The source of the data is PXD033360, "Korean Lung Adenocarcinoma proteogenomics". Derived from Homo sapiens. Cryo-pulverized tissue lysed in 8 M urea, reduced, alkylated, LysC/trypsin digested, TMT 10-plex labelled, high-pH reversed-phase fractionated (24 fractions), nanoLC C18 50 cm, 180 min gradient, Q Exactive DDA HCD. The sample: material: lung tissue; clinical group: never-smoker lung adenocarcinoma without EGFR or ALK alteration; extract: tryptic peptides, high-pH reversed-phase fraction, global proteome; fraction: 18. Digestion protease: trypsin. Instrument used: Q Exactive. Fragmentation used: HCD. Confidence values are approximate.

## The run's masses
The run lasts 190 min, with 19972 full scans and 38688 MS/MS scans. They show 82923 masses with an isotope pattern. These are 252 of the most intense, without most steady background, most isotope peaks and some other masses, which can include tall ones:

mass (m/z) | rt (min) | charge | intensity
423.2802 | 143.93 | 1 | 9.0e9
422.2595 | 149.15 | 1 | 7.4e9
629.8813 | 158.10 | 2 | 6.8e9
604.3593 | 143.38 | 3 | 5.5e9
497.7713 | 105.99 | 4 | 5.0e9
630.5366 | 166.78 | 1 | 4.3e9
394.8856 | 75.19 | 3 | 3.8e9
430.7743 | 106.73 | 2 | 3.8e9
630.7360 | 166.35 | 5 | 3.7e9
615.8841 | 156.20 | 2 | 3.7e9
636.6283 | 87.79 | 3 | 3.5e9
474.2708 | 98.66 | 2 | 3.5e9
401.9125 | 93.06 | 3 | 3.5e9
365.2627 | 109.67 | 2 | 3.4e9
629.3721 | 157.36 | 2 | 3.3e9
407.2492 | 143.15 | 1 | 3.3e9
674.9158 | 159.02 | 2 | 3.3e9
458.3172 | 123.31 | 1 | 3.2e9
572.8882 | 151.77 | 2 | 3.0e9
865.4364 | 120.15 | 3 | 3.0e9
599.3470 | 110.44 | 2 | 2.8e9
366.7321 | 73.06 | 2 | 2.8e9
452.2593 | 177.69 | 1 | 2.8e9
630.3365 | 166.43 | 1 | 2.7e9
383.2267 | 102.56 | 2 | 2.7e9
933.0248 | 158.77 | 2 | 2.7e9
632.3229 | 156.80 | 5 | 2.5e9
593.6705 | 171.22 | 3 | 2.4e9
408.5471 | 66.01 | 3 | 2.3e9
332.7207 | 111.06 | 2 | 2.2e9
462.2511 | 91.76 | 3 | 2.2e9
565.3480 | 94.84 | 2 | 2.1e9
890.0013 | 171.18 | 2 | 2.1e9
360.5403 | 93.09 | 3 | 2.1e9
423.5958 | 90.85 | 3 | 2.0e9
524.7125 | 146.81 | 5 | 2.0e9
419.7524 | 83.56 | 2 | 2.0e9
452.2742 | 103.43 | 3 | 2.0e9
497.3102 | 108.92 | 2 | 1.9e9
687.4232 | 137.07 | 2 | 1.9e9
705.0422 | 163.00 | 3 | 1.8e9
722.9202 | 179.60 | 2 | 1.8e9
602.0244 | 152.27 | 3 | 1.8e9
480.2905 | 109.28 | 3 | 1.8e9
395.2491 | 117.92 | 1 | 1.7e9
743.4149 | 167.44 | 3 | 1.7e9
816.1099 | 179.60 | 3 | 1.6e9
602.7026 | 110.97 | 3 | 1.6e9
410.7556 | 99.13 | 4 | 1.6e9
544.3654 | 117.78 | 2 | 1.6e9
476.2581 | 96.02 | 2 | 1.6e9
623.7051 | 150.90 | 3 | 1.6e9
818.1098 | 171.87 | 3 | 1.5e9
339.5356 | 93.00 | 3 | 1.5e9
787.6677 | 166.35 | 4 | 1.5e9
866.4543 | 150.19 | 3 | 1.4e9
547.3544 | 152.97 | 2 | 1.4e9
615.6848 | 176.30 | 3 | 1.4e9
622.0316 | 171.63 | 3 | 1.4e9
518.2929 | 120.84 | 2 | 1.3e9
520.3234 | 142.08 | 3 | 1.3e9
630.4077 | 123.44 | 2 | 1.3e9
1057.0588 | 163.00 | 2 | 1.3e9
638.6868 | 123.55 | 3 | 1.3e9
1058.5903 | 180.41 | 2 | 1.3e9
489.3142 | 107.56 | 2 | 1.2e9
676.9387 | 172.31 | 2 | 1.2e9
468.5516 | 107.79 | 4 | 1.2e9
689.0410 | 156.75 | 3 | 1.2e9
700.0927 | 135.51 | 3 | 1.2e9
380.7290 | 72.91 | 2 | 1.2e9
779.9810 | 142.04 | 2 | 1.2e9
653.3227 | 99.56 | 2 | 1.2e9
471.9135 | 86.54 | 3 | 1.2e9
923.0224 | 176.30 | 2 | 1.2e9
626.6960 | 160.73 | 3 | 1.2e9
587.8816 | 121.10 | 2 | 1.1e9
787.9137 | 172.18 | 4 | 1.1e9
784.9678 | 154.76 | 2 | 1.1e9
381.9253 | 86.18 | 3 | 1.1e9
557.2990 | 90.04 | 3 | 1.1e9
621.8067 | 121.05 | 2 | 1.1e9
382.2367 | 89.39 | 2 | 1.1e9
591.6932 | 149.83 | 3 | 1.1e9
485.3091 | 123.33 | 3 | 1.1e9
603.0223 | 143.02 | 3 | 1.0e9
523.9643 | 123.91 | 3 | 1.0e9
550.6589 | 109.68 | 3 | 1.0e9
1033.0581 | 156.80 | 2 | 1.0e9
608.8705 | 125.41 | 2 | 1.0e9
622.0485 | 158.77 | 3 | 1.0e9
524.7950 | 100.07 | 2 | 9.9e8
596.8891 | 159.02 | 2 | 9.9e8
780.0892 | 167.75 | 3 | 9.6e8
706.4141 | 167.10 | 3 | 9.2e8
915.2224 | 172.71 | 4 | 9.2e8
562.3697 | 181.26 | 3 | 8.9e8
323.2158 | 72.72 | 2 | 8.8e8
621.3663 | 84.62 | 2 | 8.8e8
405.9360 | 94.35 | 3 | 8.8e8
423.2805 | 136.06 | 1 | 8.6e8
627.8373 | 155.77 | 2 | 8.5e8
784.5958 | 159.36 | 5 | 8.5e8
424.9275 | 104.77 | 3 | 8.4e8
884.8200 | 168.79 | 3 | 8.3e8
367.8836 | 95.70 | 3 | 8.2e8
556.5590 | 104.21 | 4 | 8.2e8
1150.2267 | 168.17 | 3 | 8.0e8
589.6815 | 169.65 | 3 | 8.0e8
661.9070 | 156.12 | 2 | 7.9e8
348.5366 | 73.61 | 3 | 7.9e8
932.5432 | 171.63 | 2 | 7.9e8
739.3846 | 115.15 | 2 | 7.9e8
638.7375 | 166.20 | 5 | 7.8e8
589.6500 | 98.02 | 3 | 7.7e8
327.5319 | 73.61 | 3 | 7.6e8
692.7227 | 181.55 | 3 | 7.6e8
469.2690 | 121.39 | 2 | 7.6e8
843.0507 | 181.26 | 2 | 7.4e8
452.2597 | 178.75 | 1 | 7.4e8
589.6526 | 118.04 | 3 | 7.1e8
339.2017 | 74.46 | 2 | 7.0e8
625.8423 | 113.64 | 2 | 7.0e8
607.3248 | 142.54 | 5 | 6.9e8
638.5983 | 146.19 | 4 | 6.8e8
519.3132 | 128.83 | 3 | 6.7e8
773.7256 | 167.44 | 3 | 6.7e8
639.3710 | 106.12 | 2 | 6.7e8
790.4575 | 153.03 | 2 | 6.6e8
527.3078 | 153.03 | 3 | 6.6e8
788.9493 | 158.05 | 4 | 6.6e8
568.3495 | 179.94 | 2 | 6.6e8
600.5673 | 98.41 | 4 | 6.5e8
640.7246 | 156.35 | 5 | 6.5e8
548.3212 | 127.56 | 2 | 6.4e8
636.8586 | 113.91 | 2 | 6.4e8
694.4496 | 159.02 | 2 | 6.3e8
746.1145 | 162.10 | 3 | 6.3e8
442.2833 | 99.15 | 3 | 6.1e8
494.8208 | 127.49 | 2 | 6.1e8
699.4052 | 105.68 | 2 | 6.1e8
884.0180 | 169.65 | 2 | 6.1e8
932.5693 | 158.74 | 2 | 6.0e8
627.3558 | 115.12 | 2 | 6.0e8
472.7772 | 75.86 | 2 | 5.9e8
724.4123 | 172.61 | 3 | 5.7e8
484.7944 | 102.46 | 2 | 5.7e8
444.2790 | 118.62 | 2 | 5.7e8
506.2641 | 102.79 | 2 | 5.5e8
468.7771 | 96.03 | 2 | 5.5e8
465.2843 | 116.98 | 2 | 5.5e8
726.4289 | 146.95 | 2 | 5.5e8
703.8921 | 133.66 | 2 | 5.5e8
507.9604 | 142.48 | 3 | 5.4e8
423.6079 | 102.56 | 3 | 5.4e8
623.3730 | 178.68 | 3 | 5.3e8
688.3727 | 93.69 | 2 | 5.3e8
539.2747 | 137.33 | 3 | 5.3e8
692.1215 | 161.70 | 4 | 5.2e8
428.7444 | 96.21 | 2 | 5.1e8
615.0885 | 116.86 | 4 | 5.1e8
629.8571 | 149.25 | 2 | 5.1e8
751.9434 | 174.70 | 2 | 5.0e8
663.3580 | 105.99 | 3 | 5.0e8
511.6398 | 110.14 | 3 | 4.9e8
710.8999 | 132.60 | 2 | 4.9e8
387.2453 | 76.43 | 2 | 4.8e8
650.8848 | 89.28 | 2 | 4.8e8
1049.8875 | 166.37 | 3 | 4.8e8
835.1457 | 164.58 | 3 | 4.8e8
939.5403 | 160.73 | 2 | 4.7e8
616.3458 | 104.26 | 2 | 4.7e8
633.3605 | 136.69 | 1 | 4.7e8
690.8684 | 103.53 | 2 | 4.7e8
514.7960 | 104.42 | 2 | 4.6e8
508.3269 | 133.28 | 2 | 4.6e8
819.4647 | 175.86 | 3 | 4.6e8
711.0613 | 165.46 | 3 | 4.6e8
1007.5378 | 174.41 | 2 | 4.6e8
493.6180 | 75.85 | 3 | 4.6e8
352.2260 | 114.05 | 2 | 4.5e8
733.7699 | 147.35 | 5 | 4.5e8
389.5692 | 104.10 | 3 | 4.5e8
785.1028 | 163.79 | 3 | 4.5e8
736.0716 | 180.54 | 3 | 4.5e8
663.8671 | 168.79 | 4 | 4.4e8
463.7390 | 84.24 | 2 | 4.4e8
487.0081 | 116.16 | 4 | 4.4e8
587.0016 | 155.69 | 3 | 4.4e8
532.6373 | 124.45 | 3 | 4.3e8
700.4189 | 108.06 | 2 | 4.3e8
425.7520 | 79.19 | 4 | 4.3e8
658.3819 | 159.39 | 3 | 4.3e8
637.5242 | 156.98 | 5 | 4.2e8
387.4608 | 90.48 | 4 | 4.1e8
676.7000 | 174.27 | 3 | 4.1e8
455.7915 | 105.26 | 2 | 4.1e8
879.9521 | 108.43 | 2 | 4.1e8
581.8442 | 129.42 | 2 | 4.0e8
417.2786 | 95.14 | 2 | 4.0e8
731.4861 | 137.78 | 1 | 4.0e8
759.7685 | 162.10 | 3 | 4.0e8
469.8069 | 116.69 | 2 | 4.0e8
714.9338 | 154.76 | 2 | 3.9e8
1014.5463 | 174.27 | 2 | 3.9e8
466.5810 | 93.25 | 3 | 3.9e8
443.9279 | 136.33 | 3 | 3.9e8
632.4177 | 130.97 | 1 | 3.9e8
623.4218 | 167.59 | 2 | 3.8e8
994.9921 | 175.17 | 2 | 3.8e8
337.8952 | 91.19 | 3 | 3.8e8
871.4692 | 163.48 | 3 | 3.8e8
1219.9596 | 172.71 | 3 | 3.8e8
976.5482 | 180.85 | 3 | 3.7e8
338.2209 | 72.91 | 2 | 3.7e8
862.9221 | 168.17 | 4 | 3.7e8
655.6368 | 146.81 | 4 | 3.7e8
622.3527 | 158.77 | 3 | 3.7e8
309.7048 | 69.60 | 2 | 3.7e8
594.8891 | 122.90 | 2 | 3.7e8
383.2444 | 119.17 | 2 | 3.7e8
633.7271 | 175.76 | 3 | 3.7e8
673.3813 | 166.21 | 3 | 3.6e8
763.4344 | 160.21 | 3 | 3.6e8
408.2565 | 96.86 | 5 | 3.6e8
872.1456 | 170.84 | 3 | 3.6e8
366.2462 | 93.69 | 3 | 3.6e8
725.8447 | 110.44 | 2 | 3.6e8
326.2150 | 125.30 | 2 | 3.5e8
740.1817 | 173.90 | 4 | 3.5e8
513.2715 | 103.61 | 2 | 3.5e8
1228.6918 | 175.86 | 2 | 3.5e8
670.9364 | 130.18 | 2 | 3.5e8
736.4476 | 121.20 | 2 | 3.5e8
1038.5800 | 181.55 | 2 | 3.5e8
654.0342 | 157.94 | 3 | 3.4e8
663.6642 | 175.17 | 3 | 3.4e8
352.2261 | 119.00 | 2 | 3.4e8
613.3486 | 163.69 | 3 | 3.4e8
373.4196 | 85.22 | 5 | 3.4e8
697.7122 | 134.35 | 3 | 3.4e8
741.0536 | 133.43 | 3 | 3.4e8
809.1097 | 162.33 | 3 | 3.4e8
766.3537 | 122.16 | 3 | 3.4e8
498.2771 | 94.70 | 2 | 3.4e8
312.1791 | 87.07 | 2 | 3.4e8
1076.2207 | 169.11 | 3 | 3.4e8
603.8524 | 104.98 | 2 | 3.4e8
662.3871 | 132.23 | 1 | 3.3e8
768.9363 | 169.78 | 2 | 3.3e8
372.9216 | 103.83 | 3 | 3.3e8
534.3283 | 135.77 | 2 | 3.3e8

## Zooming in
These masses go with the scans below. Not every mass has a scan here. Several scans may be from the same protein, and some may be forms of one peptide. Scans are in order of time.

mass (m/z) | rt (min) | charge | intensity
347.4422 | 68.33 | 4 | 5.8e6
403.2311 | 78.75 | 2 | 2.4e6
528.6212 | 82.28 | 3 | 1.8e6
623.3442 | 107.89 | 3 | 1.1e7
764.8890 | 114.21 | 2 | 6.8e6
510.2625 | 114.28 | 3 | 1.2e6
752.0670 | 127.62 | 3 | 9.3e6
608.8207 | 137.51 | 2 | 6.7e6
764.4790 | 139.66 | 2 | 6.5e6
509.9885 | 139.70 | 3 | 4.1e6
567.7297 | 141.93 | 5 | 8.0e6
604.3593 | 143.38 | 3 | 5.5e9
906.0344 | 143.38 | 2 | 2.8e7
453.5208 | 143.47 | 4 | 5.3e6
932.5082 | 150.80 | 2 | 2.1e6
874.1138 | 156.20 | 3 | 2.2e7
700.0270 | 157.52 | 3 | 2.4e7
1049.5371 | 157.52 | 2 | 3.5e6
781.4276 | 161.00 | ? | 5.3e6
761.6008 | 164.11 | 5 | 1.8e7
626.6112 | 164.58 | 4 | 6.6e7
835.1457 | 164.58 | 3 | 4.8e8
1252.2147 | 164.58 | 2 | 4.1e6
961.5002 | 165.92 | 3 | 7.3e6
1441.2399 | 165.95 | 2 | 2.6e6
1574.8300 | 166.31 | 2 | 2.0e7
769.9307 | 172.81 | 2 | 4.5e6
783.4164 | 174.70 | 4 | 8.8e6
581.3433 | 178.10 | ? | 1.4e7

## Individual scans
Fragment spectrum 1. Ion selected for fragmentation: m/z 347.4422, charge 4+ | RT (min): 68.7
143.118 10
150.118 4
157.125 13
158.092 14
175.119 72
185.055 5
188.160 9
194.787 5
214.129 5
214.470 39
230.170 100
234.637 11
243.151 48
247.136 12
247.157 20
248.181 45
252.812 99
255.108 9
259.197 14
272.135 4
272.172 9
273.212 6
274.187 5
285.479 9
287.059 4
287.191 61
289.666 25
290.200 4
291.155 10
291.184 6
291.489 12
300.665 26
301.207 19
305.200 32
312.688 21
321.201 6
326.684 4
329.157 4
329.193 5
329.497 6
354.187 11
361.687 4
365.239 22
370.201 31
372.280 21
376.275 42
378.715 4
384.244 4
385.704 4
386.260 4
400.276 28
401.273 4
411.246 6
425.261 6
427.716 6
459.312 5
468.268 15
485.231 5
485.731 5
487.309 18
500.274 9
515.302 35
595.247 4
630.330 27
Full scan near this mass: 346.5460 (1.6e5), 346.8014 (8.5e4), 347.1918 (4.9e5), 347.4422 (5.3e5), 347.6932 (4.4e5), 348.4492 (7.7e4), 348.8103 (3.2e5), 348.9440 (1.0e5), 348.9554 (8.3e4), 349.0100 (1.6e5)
Peak annotations:
* 175.119 = y1
* 243.151 = y4^2+
* 321.201 = y5^2+
* 214.470 = y5^3+
* 378.715 = y6^2+
* 252.812 = y6^3+
* 291.155 = y7^3+
* 329.497 = y8^3+
* 287.191 = b1
* 400.276 = b2
* 515.302 = b3
* 630.330 = b4
* 158.092 = y1-NH3
* 411.246 = y3-NH3
* 468.268 = y4-NH3
* 234.637 = y4-NH3^2+
* 312.688 = y5-NH3^2+
* 370.201 = y6-NH3^2+
* 427.716 = y7-NH3^2+
* 485.231 = y8-NH3^2+
* 259.197 = a1
* 372.280 = a2
* 487.309 = a3
* 214.129 = int. RG
* 272.135 = int. DR
* 329.157 = int. DRG
* 230.170 = intact tag
* 291.489 = y7^3+ isotope
* 485.731 = y8-NH3^2+ isotope
Potential peptides: {"(tmt)-GLDDDRGPRR at M+1": "99%"}

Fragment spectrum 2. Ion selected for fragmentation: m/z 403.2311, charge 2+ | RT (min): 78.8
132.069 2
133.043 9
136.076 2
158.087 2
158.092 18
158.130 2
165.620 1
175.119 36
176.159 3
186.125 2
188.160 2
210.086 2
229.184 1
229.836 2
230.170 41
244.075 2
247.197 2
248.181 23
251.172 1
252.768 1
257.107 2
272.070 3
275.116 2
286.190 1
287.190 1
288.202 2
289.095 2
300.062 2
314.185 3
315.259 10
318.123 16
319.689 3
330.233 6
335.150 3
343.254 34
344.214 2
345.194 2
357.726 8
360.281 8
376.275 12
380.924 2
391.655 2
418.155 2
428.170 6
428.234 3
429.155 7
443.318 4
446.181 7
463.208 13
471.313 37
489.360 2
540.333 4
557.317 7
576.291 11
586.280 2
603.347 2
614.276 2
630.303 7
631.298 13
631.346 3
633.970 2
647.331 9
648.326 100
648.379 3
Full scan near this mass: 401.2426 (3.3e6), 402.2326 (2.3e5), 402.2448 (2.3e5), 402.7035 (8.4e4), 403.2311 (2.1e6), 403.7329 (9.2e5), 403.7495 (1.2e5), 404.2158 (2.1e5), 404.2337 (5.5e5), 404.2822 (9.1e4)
Peak annotations: no ion series assigned
Potential peptides: unassigned

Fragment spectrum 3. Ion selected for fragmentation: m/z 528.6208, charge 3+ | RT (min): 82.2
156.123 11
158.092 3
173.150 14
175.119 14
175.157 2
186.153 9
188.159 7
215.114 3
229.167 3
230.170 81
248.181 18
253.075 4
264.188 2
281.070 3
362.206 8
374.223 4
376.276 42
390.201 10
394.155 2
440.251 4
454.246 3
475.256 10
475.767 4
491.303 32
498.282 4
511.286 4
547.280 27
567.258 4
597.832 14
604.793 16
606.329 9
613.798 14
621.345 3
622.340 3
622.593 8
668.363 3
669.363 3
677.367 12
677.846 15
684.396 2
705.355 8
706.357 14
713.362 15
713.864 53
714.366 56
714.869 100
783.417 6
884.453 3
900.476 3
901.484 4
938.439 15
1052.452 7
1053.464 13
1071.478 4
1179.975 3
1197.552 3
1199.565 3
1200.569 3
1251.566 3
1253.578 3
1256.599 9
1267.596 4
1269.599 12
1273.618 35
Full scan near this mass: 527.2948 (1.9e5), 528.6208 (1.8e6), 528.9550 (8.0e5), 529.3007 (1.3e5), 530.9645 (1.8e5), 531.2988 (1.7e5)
Peak annotations:
* 376.276 = y1
* 491.303 = y2
* 606.329 = y3
* 677.367 = y4
* 597.832 = y6^2+
* 390.201 = b1
* 454.246 = b3^2+
* 547.280 = b5^2+
* 604.793 = b6^2+
* 362.206 = a1
* 230.170 = intact tag
Potential peptides: {"(tmt)-C(cam)C(cam)K(tmt)ADDK(tmt)": "95%"}

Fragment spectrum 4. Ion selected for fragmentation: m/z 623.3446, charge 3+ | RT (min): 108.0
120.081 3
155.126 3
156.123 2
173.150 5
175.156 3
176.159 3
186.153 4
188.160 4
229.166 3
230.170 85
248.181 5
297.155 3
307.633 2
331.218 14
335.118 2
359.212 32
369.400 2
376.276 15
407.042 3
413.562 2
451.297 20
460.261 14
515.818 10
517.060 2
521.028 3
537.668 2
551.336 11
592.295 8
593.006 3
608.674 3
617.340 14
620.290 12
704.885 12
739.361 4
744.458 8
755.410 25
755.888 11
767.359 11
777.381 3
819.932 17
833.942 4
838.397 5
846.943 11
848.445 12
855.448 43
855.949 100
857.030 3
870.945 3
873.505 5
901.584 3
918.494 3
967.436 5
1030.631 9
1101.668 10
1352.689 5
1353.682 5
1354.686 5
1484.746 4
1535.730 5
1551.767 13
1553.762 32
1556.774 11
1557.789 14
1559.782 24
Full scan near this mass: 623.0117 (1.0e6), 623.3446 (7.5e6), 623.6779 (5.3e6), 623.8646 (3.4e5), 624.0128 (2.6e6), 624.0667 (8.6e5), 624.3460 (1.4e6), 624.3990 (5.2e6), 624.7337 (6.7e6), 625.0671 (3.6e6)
Peak annotations:
* 376.276 = y1
* 901.584 = y4
* 451.297 = y4^2+
* 1030.631 = y5
* 515.818 = y5^2+
* 1101.668 = y6
* 551.336 = y6^2+
* 704.885 = y8^2+
* 755.410 = y9^2+
* 359.212 = b1
* 460.261 = b2
* 620.290 = b3
* 767.359 = b4
* 838.397 = b5
* 967.436 = b6
* 331.218 = a1
* 592.295 = a3
* 739.361 = a4
* 617.340 = prec-H2O^3+
* 120.081 = immonium F
* 230.170 = intact tag
Potential peptides: {"(tmt)-ETC(cam)FAEE(-h2o)GK(tmt)K(tmt)": "85%", "something unlisted": "15%"}

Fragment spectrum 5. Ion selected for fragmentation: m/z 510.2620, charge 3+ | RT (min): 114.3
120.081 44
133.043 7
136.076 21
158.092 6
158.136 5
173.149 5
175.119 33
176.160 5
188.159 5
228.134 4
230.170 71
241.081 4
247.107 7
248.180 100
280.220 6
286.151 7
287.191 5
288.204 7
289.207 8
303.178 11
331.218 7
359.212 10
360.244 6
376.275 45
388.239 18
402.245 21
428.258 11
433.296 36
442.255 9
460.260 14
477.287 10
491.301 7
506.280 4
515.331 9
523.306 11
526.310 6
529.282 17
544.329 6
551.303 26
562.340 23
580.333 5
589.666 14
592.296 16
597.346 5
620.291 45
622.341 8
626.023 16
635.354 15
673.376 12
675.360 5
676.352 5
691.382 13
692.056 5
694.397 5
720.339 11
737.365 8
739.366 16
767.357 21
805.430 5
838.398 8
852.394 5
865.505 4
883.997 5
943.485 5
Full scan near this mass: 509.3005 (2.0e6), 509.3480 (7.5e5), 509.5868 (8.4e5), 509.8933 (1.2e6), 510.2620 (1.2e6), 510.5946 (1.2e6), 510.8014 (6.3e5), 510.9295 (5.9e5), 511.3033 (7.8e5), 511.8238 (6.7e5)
Compared with scan 4, this peptide measures about 339.25 Da lighter. Shared peaks include scan 4's b1, b2, b3, b4, b5 and y1. Moved by the same mass: that scan's y4 to 562.340 (y3 here), y5 to 691.382 (y4 here).
Peak annotations:
* 376.275 = y1
* 433.296 = y2
* 562.340 = y3
* 691.382 = y4
* 359.212 = b1
* 460.260 = b2
* 620.291 = b3
* 767.357 = b4
* 838.398 = b5
* 544.329 = y3-H2O
* 673.376 = y4-H2O
* 331.218 = a1
* 592.296 = a3
* 739.366 = a4
* 120.081 = immonium F
* 133.043 = immonium C(cam)
* 230.170 = intact tag
Potential peptides: {"(tmt)-ETC(cam)FAEEGK(tmt)": "99%"}

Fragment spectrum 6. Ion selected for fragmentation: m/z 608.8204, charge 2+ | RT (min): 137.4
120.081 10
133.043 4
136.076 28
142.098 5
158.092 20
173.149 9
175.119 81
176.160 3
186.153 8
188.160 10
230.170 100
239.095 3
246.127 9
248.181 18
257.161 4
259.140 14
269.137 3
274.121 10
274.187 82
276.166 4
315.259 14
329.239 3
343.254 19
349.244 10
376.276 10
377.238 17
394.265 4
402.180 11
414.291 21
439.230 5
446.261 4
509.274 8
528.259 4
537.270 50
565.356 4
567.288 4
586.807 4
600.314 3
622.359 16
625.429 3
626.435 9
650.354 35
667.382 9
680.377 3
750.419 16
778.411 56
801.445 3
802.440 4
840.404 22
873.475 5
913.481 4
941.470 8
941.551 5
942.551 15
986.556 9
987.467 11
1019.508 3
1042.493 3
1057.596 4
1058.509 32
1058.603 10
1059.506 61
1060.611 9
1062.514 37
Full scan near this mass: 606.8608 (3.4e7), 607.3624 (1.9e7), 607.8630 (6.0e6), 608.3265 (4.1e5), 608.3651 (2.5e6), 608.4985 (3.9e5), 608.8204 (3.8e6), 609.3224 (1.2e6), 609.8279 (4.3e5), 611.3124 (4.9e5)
Peak annotations:
* 175.119 = y1
* 276.166 = y2
* 439.230 = y3
* 567.288 = y4
* 680.377 = y5
* 840.404 = y6
* 377.238 = b1
* 537.270 = b2
* 650.354 = b3
* 778.411 = b4
* 941.470 = b5
* 158.092 = y1-NH3
* 259.140 = y2-NH3
* 349.244 = a1
* 509.274 = a2
* 622.359 = a3
* 750.419 = a4
* 913.481 = a5
* 600.314 = prec-NH3^2+
* 402.180 = int. C(cam)LQ
* 120.081 = immonium F
* 133.043 = immonium C(cam)
* 136.076 = immonium Y
* 230.170 = intact tag
Potential peptides: {"(tmt)-FC(cam)LQYTR": "99%"}

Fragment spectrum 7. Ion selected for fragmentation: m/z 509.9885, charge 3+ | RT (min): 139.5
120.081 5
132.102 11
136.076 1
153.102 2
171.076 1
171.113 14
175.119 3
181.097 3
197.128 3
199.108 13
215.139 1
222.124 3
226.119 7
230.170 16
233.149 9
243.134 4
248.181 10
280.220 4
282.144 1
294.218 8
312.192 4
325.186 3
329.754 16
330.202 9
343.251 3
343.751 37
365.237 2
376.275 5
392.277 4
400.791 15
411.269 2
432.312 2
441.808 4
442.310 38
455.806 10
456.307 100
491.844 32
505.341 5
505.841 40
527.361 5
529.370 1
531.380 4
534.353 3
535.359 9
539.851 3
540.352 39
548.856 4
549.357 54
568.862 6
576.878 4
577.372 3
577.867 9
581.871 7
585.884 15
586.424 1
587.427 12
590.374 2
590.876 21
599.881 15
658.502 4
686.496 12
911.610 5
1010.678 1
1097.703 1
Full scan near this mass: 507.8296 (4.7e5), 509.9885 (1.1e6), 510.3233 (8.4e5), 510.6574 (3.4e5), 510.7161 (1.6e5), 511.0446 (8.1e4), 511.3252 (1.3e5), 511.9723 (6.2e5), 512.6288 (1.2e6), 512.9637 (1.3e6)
Peak annotations:
* 132.102 = y1
* 233.149 = y2
* 330.202 = y3
* 587.427 = b1
* 294.218 = b1^2+
* 686.496 = b2
* 343.751 = b2^2+
* 392.277 = b3^2+
* 911.610 = b4
* 456.307 = b4^2+
* 1010.678 = b5
* 505.841 = b5^2+
* 1097.703 = b6
* 549.357 = b6^2+
* 599.881 = b7^2+
* 215.139 = y2-H2O
* 312.192 = y3-H2O
* 540.352 = b6-H2O^2+
* 590.876 = b7-H2O^2+
* 658.502 = a2
* 171.113 = int. TP-CO
* 181.097 = int. TP-H2O
* 197.128 = int. VP
* 199.108 = int. TP
* 226.119 = int. PQ
* 325.186 = int. VPQ
* 230.170 = intact tag
Potential peptides: {"(tmt)-K(tmt)VPQVSTPTL": "99%"}

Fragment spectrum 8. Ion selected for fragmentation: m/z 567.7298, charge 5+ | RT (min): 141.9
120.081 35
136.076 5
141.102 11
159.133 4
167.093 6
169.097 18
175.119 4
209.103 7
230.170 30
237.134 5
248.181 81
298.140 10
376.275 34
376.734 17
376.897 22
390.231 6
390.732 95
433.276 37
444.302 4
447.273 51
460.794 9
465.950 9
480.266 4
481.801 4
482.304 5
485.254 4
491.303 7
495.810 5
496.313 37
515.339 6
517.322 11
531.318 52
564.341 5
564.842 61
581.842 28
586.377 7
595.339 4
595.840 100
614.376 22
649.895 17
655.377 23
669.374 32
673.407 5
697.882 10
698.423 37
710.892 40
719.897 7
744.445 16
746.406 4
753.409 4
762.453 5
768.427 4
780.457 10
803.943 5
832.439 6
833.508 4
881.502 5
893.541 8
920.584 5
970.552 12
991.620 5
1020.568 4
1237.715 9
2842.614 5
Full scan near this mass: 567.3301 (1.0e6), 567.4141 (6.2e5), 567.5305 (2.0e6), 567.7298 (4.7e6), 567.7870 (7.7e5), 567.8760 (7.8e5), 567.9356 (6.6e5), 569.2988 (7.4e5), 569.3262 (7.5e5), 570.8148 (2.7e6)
Peak annotations: no ion series assigned
Potential peptides: unassigned

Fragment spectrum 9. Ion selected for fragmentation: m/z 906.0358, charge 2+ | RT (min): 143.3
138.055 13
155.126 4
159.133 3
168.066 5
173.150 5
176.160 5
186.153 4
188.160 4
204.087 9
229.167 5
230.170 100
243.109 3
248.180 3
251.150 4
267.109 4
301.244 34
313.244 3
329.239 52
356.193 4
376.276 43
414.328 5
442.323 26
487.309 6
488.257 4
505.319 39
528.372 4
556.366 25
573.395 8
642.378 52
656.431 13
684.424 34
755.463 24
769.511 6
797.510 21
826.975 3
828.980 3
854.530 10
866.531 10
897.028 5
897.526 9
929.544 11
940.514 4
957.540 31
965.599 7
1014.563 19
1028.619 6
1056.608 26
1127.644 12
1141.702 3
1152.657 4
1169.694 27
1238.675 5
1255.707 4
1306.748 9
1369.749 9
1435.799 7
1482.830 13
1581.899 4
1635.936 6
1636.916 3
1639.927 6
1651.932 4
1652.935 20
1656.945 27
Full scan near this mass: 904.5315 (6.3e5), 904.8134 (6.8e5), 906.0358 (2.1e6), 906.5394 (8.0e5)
Peak annotations:
* 376.276 = y1
* 505.319 = y2
* 642.378 = y3
* 755.463 = y4
* 854.530 = y5
* 1014.563 = y6
* 1127.644 = y7
* 1255.707 = y8
* 1369.749 = y9
* 1482.830 = y10
* 329.239 = b1
* 442.323 = b2
* 556.366 = b3
* 684.424 = b4
* 797.510 = b5
* 957.540 = b6
* 1056.608 = b7
* 1169.694 = b8
* 1306.748 = b9
* 1435.799 = b10
* 487.309 = y2-H2O
* 1238.675 = y8-NH3
* 940.514 = b6-NH3
* 1152.657 = b8-NH3
* 301.244 = a1
* 414.328 = a2
* 528.372 = a3
* 656.431 = a4
* 769.511 = a5
* 929.544 = a6
* 1028.619 = a7
* 1141.702 = a8
* 897.028 = prec-H2O^2+
* 897.526 = prec-NH3^2+
* 243.109 = int. NQ
* 251.150 = int. LH
* 267.109 = int. HE
* 356.193 = int. LNQ
* 230.170 = intact tag
Potential peptides: {"(tmt)-VLNQLC(cam)VLHEK(tmt)": "99%"}

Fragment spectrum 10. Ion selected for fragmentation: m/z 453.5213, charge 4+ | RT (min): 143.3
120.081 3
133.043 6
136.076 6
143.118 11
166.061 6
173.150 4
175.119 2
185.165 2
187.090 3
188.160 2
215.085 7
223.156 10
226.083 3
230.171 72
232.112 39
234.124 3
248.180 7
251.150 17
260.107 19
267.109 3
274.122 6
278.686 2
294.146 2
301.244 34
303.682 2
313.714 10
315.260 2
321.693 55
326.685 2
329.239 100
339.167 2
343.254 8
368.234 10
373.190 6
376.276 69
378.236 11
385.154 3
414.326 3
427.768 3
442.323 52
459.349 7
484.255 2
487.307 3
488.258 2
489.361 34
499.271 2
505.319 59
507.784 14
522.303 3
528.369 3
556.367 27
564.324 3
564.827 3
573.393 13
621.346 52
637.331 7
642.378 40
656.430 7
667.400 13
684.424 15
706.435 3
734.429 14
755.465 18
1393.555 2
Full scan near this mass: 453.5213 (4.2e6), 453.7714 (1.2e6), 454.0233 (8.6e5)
Same neutral mass as scan 9, at another charge and at about the same time. The peaks in common include scan 9's b1, b2, b3, b4, y1, y2, y3 and y4.
Peak annotations:
* 376.276 = y1
* 505.319 = y2
* 642.378 = y3
* 321.693 = y3^2+
* 755.465 = y4
* 378.236 = y4^2+
* 427.768 = y5^2+
* 507.784 = y6^2+
* 564.324 = y7^2+
* 329.239 = b1
* 442.323 = b2
* 556.367 = b3
* 684.424 = b4
* 487.307 = y2-H2O
* 499.271 = y6-NH3^2+
* 667.400 = b4-NH3
* 301.244 = a1
* 414.326 = a2
* 528.369 = a3
* 656.430 = a4
* 223.156 = int. LH-CO
* 232.112 = int. C(cam)V-CO
* 251.150 = int. LH
* 260.107 = int. C(cam)V
* 267.109 = int. HE
* 274.122 = int. LC(cam)
* 373.190 = int. LC(cam)V
* 133.043 = immonium C(cam)
* 230.171 = intact tag
* 564.827 = y7^2+ isotope
Potential peptides: {"(tmt)-VLNQLC(cam)VLHEK(tmt)": "99%"}

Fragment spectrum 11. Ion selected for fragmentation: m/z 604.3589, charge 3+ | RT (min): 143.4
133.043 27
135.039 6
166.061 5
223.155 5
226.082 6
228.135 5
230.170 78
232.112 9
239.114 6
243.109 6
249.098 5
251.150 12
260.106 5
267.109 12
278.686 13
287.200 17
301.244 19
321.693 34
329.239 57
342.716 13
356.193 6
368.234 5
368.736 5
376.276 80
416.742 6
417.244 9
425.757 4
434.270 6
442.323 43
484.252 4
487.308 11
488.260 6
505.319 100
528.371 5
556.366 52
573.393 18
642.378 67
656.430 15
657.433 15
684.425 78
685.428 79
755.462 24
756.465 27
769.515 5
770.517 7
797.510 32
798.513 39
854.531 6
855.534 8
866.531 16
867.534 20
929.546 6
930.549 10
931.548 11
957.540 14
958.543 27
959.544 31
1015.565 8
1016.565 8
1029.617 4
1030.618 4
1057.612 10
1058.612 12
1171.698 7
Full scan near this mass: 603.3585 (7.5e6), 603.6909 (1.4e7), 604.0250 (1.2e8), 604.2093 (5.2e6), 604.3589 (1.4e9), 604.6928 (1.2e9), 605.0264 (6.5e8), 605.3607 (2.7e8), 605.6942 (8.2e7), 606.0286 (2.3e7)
Same neutral mass as scan 10, in a different charge state and at about the same time. Recurring here: scan 10's b2, b3, b4, y1, y2, y3, y3^2+ and y4.
Peak annotations:
* 376.276 = y1
* 505.319 = y2
* 642.378 = y3
* 321.693 = y3^2+
* 755.462 = y4
* 854.531 = y5
* 329.239 = b1
* 442.323 = b2
* 556.366 = b3
* 684.425 = b4
* 797.510 = b5
* 957.540 = b6
* 487.308 = y2-H2O
* 301.244 = a1
* 528.371 = a3
* 656.430 = a4
* 769.515 = a5
* 929.546 = a6
* 223.155 = int. LH-CO
* 228.135 = int. LN
* 232.112 = int. C(cam)V-CO
* 239.114 = int. HE-CO
* 243.109 = int. NQ
* 249.098 = int. HE-H2O
* 251.150 = int. LH
* 260.106 = int. C(cam)V
* 267.109 = int. HE
* 356.193 = int. LNQ
* 133.043 = immonium C(cam)
* 230.170 = intact tag
Potential peptides: {"(tmt)-VLNQLC(cam)VLHEK(tmt)": "99%"}

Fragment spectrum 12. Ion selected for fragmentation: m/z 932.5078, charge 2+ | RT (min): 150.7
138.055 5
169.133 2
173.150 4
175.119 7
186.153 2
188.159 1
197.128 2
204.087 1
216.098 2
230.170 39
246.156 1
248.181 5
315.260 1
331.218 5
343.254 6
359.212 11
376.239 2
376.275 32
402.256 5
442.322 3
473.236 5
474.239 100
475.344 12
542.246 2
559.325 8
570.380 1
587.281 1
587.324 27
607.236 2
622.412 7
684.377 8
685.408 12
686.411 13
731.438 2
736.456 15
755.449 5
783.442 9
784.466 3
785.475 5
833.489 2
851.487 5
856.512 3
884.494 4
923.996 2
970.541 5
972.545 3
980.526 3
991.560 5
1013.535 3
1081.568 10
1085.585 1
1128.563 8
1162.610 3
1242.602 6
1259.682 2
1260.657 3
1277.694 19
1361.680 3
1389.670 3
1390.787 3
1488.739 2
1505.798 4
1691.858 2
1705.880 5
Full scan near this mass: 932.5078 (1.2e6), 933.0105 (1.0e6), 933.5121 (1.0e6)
Peak annotations:
* 376.275 = y1
* 475.344 = y2
* 622.412 = y3
* 736.456 = y4
* 851.487 = y5
* 980.526 = y6
* 1081.568 = y7
* 1277.694 = y9
* 1390.787 = y10
* 1505.798 = y11
* 359.212 = b1
* 474.239 = b2
* 587.324 = b3
* 684.377 = b4
* 783.442 = b5
* 884.494 = b6
* 1013.535 = b7
* 1128.563 = b8
* 1242.602 = b9
* 1389.670 = b10
* 1488.739 = b11
* 1259.682 = y9-H2O
* 1260.657 = y9-NH3
* 331.218 = a1
* 559.325 = a3
* 755.449 = a5
* 1361.680 = a10
* 923.996 = prec-NH3^2+
* 169.133 = int. PV-CO
* 197.128 = int. PV
* 542.246 = int. PVTED
* 230.170 = intact tag
Potential peptides: {"(tmt)-EDLPVTEDNFVK(tmt)": "99%"}

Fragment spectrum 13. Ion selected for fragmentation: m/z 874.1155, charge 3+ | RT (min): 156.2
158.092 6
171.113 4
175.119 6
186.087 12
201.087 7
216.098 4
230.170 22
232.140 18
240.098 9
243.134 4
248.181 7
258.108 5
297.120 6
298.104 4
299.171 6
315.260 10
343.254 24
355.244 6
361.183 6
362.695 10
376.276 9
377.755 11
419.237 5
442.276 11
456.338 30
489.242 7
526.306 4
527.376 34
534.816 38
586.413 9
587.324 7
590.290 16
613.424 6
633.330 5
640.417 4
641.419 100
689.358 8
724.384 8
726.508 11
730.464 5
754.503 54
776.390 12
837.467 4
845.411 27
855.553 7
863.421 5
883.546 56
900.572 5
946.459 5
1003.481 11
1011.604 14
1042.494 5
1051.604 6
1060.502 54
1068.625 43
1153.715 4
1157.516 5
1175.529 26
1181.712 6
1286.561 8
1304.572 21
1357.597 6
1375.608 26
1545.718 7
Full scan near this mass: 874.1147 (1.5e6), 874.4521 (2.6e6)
Peak annotations:
* 175.119 = y1
* 232.140 = y2
* 361.183 = y3
* 489.242 = y4
* 590.290 = y5
* 689.358 = y6
* 776.390 = y7
* 863.421 = y8
* 343.254 = b1
* 456.338 = b2
* 527.376 = b3
* 641.419 = b4
* 754.503 = b5
* 883.546 = b6
* 1011.604 = b7
* 1068.625 = b8
* 1181.712 = b9
* 158.092 = y1-NH3
* 845.411 = y8-H2O
* 946.459 = y9-CH4SO
* 1003.481 = y10-CH4SO
* 1060.502 = y11-CH4SO
* 1175.529 = y12-CH4SO
* 1304.572 = y13-CH4SO
* 1375.608 = y14-CH4SO
* 1545.718 = y16-CH4SO
* 1051.604 = b8-NH3
* 315.260 = a1
* 613.424 = a4
* 726.508 = a5
* 855.553 = a6
* 1153.715 = a9
* 171.113 = int. GL
* 186.087 = int. AN
* 201.087 = int. AE
* 240.098 = int. EQ-H2O
* 243.134 = int. LE
* 258.108 = int. EQ
* 299.171 = int. LAN
* 230.170 = intact tag
Potential peptides: {"(tmt)-ILANLEQGLAEDGGM(ox)SSVTQEGR": "90%"}

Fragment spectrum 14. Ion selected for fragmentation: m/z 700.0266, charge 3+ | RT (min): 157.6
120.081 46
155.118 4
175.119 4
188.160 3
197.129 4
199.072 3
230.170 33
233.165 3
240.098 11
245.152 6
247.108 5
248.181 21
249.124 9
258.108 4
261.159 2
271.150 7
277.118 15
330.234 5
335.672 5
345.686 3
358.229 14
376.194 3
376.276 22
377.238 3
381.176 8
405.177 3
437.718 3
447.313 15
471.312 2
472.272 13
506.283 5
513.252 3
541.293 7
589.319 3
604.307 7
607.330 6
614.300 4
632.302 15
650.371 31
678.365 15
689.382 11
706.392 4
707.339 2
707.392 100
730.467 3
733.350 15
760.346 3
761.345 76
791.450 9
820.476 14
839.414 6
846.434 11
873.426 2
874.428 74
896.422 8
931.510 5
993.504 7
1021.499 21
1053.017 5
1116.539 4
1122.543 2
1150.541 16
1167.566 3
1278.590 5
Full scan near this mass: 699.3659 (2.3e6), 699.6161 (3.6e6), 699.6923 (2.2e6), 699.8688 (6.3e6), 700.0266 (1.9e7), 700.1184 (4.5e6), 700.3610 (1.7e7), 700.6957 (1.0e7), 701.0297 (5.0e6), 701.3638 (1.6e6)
Peak annotations:
* 376.276 = y1
* 650.371 = y3
* 707.392 = y4
* 820.476 = y5
* 358.229 = b1
* 472.272 = b2
* 632.302 = b3
* 761.345 = b4
* 874.428 = b5
* 1021.499 = b6
* 1150.541 = b7
* 1278.590 = b8
* 689.382 = y4-H2O
* 345.686 = y4-NH3^2+
* 931.510 = y6-NH3
* 330.234 = a1
* 604.307 = a3
* 733.350 = a4
* 846.434 = a5
* 993.504 = a6
* 1122.543 = a7
* 233.165 = int. LF-CO
* 240.098 = int. EQ-H2O
* 249.124 = int. FE-CO
* 258.108 = int. EQ
* 261.159 = int. LF
* 277.118 = int. FE
* 405.177 = int. FEQ
* 120.081 = immonium F
* 230.170 = intact tag
Potential peptides: {"(tmt)-QNC(cam)ELFEQLGE(-h2o)YK(tmt)": "85%", "something unlisted": "15%"}

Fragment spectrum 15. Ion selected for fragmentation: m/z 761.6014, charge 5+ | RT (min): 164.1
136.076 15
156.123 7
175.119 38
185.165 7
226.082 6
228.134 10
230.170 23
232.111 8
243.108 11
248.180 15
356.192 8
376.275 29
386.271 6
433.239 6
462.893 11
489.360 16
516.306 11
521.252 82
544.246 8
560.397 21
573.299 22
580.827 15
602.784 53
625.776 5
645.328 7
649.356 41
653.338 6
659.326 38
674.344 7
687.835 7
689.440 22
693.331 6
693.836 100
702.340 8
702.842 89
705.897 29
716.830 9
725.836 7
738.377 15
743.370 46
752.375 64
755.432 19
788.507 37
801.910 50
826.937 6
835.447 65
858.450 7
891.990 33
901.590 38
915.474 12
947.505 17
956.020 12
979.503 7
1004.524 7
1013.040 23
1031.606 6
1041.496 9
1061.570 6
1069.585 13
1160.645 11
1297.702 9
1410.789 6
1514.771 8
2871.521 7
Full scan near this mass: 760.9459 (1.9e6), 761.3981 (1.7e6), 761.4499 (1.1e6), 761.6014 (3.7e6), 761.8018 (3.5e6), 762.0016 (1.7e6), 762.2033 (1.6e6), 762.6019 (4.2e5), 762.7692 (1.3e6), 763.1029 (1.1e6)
Peak annotations:
* 175.119 = y1
* 573.299 = y5
* 674.344 = y6
* 1031.606 = y7
* 516.306 = y7^2+
* 1160.645 = y8
* 580.827 = y8^2+
* 1297.702 = y9
* 649.356 = y9^2+
* 433.239 = y9^3+
* 1410.789 = y10
* 705.897 = y10^2+
* 755.432 = y11^2+
* 835.447 = y12^2+
* 891.990 = y13^2+
* 956.020 = y14^2+
* 1013.040 = y15^2+
* 1069.585 = y16^2+
* 386.271 = b1
* 826.937 = y12-NH3^2+
* 947.505 = y14-NH3^2+
* 1004.524 = y15-NH3^2+
* 1041.496 = b7-CH4SO
* 544.246 = b7-H2O^2+
* 625.776 = b8-H2O^2+
* 725.836 = b10-H2O^2+
* 356.192 = int. LNQ
* 136.076 = immonium Y
* 230.170 = intact tag
Potential peptides: {"(tmt)-RM(ox)PC(cam)AEDYLSVVLNQLC(cam)VLHEK(tmt)TPVSDR": "99%"}

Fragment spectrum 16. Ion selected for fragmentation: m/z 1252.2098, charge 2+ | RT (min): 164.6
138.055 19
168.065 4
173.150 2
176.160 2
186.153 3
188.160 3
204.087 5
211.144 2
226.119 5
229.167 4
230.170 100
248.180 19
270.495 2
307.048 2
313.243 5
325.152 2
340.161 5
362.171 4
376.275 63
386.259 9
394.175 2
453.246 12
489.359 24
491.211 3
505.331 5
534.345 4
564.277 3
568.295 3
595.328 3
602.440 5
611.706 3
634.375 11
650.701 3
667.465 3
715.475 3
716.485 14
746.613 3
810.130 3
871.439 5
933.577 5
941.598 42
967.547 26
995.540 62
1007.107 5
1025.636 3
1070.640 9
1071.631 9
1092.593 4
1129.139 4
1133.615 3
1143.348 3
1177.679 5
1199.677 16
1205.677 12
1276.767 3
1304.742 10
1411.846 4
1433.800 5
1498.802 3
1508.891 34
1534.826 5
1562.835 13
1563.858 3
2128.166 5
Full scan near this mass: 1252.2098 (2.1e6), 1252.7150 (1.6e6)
Peak annotations:
* 376.275 = y1
* 489.359 = y2
* 602.440 = y3
* 716.485 = y4
* 941.598 = y6
* 1070.640 = y7
* 1199.677 = y8
* 1411.846 = y10
* 1508.891 = y11
* 933.577 = y12^2+
* 1007.107 = y13^2+
* 1071.631 = y14^2+
* 1129.139 = y15^2+
* 362.171 = b3
* 491.211 = b4
* 995.540 = b6
* 1092.593 = b7
* 1205.677 = b8
* 1304.742 = b9
* 1433.800 = b10
* 1562.835 = b11
* 2128.166 = b16
* 967.547 = a6
* 1177.679 = a8
* 1534.826 = a11
* 211.144 = int. PL
* 226.119 = int. PQ
* 340.161 = int. PQN
* 453.246 = int. PQNL
* 505.331 = int. FK(tmt)
* 568.295 = int. PLVEE
* 634.375 = int. EFK(tmt)
* 667.465 = int. K(tmt)PLV
* 715.475 = int. FK(tmt)PL
* 230.170 = intact tag
Potential peptides: {"VFDEFK(tmt)PLVEEPQNLIK(tmt)": "99%"}

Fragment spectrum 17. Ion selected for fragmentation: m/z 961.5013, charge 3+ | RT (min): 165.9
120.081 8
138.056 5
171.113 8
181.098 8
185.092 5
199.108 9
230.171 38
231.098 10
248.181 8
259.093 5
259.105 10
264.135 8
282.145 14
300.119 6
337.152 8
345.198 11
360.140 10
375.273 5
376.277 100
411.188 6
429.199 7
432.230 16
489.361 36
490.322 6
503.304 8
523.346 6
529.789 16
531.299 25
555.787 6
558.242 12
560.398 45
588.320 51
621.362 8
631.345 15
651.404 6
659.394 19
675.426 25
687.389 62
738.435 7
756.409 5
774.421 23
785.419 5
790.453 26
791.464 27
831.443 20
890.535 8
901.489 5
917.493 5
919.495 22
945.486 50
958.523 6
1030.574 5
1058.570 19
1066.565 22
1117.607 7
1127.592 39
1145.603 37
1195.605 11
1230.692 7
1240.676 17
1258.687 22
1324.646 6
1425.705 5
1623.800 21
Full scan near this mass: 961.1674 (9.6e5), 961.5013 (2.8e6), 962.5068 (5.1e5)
Peak annotations:
* 376.277 = y1
* 489.361 = y2
* 560.398 = y3
* 675.426 = y4
* 790.453 = y5
* 919.495 = y6
* 1066.565 = y7
* 1195.605 = y8
* 1324.646 = y9
* 1425.705 = y10
* 1623.800 = y12
* 345.198 = b1
* 432.230 = b2
* 531.299 = b3
* 588.320 = b4
* 687.389 = b5
* 774.421 = b6
* 831.443 = b7
* 945.486 = b8
* 1058.570 = b9
* 1145.603 = b10
* 1258.687 = b11
* 901.489 = y6-H2O
* 756.409 = b6-H2O
* 1127.592 = b10-H2O
* 1240.676 = b11-H2O
* 503.304 = a3
* 659.394 = a5
* 917.493 = a8
* 1030.574 = a9
* 1117.607 = a10
* 1230.692 = a11
* 171.113 = int. PT-CO
* 181.098 = int. PT-H2O
* 199.108 = int. PT
* 231.098 = int. TE
* 259.093 = int. EE
* 259.105 = int. SGN
* 360.140 = int. TEE
* 429.199 = int. PTTE
* 558.242 = int. PTTEE
* 120.081 = immonium F
* 230.171 = intact tag
Potential peptides: {"(tmt)-DSVGVSGNLSLPTTEEFEDDAIK(tmt) at M+1": "90%"}

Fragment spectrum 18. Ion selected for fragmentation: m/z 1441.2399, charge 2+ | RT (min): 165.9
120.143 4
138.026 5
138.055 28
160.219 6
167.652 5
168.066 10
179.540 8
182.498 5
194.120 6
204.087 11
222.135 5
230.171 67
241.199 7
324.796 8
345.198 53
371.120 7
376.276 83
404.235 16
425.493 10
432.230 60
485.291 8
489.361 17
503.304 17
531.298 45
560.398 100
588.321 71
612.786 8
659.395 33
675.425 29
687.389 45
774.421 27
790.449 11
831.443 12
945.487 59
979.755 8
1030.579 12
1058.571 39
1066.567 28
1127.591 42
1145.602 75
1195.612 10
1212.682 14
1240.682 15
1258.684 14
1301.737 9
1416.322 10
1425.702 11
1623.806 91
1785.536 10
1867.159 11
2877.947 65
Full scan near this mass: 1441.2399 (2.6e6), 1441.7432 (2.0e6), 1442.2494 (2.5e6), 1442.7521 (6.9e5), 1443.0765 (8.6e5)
Peak annotations:
* 376.276 = y1
* 489.361 = y2
* 560.398 = y3
* 675.425 = y4
* 790.449 = y5
* 1066.567 = y7
* 1195.612 = y8
* 1425.702 = y10
* 1623.806 = y12
* 345.198 = b1
* 432.230 = b2
* 531.298 = b3
* 588.321 = b4
* 687.389 = b5
* 774.421 = b6
* 831.443 = b7
* 945.487 = b8
* 1058.571 = b9
* 1145.602 = b10
* 1258.684 = b11
* 1127.591 = b10-H2O
* 1240.682 = b11-H2O
* 404.235 = a2
* 503.304 = a3
* 659.395 = a5
* 1030.579 = a9
* 230.171 = intact tag
Potential peptides: {"(tmt)-DSVGVSGNLSLPTTEEFEDDAIK(tmt)": "99%"}

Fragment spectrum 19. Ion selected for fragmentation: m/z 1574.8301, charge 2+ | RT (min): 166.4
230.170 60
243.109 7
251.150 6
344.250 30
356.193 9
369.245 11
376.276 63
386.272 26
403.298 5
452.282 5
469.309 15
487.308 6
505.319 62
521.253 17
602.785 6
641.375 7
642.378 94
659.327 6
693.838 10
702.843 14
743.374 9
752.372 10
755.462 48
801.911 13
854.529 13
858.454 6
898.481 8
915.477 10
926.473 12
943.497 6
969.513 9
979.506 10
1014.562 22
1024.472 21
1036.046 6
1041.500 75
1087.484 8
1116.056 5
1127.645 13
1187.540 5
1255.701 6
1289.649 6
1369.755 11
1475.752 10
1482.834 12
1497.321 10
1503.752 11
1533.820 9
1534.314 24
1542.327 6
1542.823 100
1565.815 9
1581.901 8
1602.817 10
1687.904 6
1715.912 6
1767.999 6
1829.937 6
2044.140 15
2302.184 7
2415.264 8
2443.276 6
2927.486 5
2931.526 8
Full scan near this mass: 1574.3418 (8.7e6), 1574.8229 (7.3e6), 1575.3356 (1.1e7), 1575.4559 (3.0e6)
Relative to scan 15, the neutral mass is about 655.32 Da lighter. Recurring here: that scan's b1. Moved by the same mass: that scan's y7 to 376.276 (y1 here), y8 to 505.319 (y2 here), y9 to 642.378 (y3 here), y10 to 755.462 (y4 here).
Peak annotations:
* 376.276 = y1
* 505.319 = y2
* 642.378 = y3
* 755.462 = y4
* 854.529 = y5
* 1014.562 = y6
* 1127.645 = y7
* 1255.701 = y8
* 1369.755 = y9
* 1482.834 = y10
* 1581.901 = y11
* 1767.999 = y13
* 2044.140 = y15
* 386.272 = b1
* 487.308 = y2-H2O
* 469.309 = b2-CH4SO
* 926.473 = b6-CH4SO
* 1041.500 = b7-CH4SO
* 1087.484 = b7-H2O
* 1503.752 = b11-CH4SO
* 1602.817 = b12-CH4SO
* 1715.912 = b13-CH4SO
* 1829.937 = b14-CH4SO
* 2443.276 = b19-CH4SO
* 1542.823 = prec-CH4SO^2+
* 1565.815 = prec-H2O^2+
* 356.193 = int. LNQ
* 230.170 = intact tag
Potential peptides: {"(tmt)-RM(ox)PC(cam)AEDYLSVVLNQLC(cam)VLHEK(tmt)": "90%"}

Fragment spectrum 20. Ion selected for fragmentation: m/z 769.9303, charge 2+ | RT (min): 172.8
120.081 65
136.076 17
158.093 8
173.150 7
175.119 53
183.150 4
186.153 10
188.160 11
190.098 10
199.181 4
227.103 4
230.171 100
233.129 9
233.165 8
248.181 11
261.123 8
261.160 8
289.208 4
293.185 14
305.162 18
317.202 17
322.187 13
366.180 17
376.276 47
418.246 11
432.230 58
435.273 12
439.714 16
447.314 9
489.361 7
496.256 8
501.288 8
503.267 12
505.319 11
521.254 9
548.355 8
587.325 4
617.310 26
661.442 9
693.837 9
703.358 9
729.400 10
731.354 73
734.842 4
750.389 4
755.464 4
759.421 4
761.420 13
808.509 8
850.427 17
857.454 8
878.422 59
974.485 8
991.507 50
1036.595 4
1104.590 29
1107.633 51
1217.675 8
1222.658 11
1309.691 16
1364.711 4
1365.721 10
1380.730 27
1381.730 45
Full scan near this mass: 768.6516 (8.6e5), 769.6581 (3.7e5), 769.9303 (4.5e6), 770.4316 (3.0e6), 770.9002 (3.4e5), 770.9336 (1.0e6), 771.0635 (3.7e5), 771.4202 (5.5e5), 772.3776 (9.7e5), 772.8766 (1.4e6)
Peak annotations:
* 175.119 = y1
* 322.187 = y2
* 435.273 = y3
* 548.355 = y4
* 661.442 = y5
* 808.509 = y6
* 1036.595 = y8
* 1107.633 = y9
* 1222.658 = y10
* 317.202 = b1
* 432.230 = b2
* 503.267 = b3
* 617.310 = b4
* 731.354 = b5
* 878.422 = b6
* 991.507 = b7
* 1104.590 = b8
* 1217.675 = b9
* 158.093 = y1-NH3
* 305.162 = y2-NH3
* 418.246 = y3-NH3
* 974.485 = b7-NH3
* 289.208 = a1
* 703.358 = a5
* 850.427 = a6
* 761.420 = prec-NH3^2+
* 233.165 = int. FL-CO
* 261.160 = int. FL
* 120.081 = immonium F
* 230.171 = intact tag
Potential peptides: {"(tmt)-SDANNFLILFR": "99%"}

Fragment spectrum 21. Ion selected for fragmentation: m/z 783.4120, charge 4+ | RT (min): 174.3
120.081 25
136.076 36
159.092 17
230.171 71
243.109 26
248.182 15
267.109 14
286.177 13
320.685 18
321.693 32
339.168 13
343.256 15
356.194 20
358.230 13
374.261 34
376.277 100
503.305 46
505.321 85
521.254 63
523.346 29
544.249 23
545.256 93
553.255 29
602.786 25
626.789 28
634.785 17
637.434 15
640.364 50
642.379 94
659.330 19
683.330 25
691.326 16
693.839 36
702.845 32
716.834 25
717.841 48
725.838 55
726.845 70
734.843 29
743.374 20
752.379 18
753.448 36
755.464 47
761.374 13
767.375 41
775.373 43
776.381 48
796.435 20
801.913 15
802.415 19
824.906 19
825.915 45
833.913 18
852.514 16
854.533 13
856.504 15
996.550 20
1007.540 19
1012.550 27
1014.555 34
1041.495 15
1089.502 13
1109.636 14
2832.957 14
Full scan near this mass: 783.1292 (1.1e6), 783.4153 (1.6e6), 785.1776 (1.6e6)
Peak annotations: no ion series assigned
Potential peptides: not identified

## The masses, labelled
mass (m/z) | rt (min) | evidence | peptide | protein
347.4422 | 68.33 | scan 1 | (tmt)-GLDDDRGPRR at M+1 | EIF3A
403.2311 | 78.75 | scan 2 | unknown | -
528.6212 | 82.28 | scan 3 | (tmt)-C(cam)C(cam)K(tmt)ADDK(tmt) | ALB
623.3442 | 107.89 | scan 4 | (tmt)-ETC(cam)FAEE(-h2o)GK(tmt)K(tmt) | ALB
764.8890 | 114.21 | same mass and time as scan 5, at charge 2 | (tmt)-ETC(cam)FAEEGK(tmt) | ALB
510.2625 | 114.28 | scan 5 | (tmt)-ETC(cam)FAEEGK(tmt) | ALB
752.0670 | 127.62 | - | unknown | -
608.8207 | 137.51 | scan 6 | (tmt)-FC(cam)LQYTR | EIF3A
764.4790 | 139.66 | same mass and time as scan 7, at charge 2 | (tmt)-K(tmt)VPQVSTPTL | ALB
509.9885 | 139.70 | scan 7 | (tmt)-K(tmt)VPQVSTPTL | ALB
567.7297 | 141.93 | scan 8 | unknown | -
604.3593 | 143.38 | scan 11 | (tmt)-VLNQLC(cam)VLHEK(tmt) | ALB
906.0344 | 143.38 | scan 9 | (tmt)-VLNQLC(cam)VLHEK(tmt) | ALB
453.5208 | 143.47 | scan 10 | (tmt)-VLNQLC(cam)VLHEK(tmt) | ALB
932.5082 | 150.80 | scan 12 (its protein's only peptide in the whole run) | (tmt)-EDLPVTEDNFVK(tmt) | CRYZL1 (rests on one peptide)
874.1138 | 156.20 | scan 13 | (tmt)-ILANLEQGLAEDGGM(ox)SSVTQEGR | TRAPPC12
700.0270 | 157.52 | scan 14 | (tmt)-QNC(cam)ELFEQLGE(-h2o)YK(tmt) | ALB
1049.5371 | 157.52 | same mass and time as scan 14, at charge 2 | (tmt)-QNC(cam)ELFEQLGE(-h2o)YK(tmt) | ALB
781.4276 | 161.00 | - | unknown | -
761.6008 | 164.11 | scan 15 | (tmt)-RM(ox)PC(cam)AEDYLSVVLNQLC(cam)VLHEK(tmt)TPVSDR | ALB
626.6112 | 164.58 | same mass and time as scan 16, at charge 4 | VFDEFK(tmt)PLVEEPQNLIK(tmt) | ALB
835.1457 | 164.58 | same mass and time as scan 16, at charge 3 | VFDEFK(tmt)PLVEEPQNLIK(tmt) | ALB
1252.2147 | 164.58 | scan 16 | VFDEFK(tmt)PLVEEPQNLIK(tmt) | ALB
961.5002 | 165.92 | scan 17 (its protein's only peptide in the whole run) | (tmt)-DSVGVSGNLSLPTTEEFEDDAIK(tmt) at M+1 | CASP1 (rests on one peptide)
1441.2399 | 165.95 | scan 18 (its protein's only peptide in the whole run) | (tmt)-DSVGVSGNLSLPTTEEFEDDAIK(tmt) | CASP1 (rests on one peptide)
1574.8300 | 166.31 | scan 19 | (tmt)-RM(ox)PC(cam)AEDYLSVVLNQLC(cam)VLHEK(tmt) | ALB
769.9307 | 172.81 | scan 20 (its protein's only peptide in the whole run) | (tmt)-SDANNFLILFR | CAMSAP2 (rests on one peptide)
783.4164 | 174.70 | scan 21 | unknown | -
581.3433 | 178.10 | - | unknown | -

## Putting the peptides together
- Scans 1 and 6: 2 peptides of Eukaryotic translation initiation factor 3 subunit A (EIF3A, Q14152). These scans cover residues 184-190 and 1072-1081 of its 1382 residues.
- Scans 3, 4, 5, 7, 9, 10, 11, 14, 15, 16 and 19: 9 peptides of Albumin (ALB, P02768). These scans cover residues 397-426, 438-447, 469-496 and 582-598 of its 609 residues.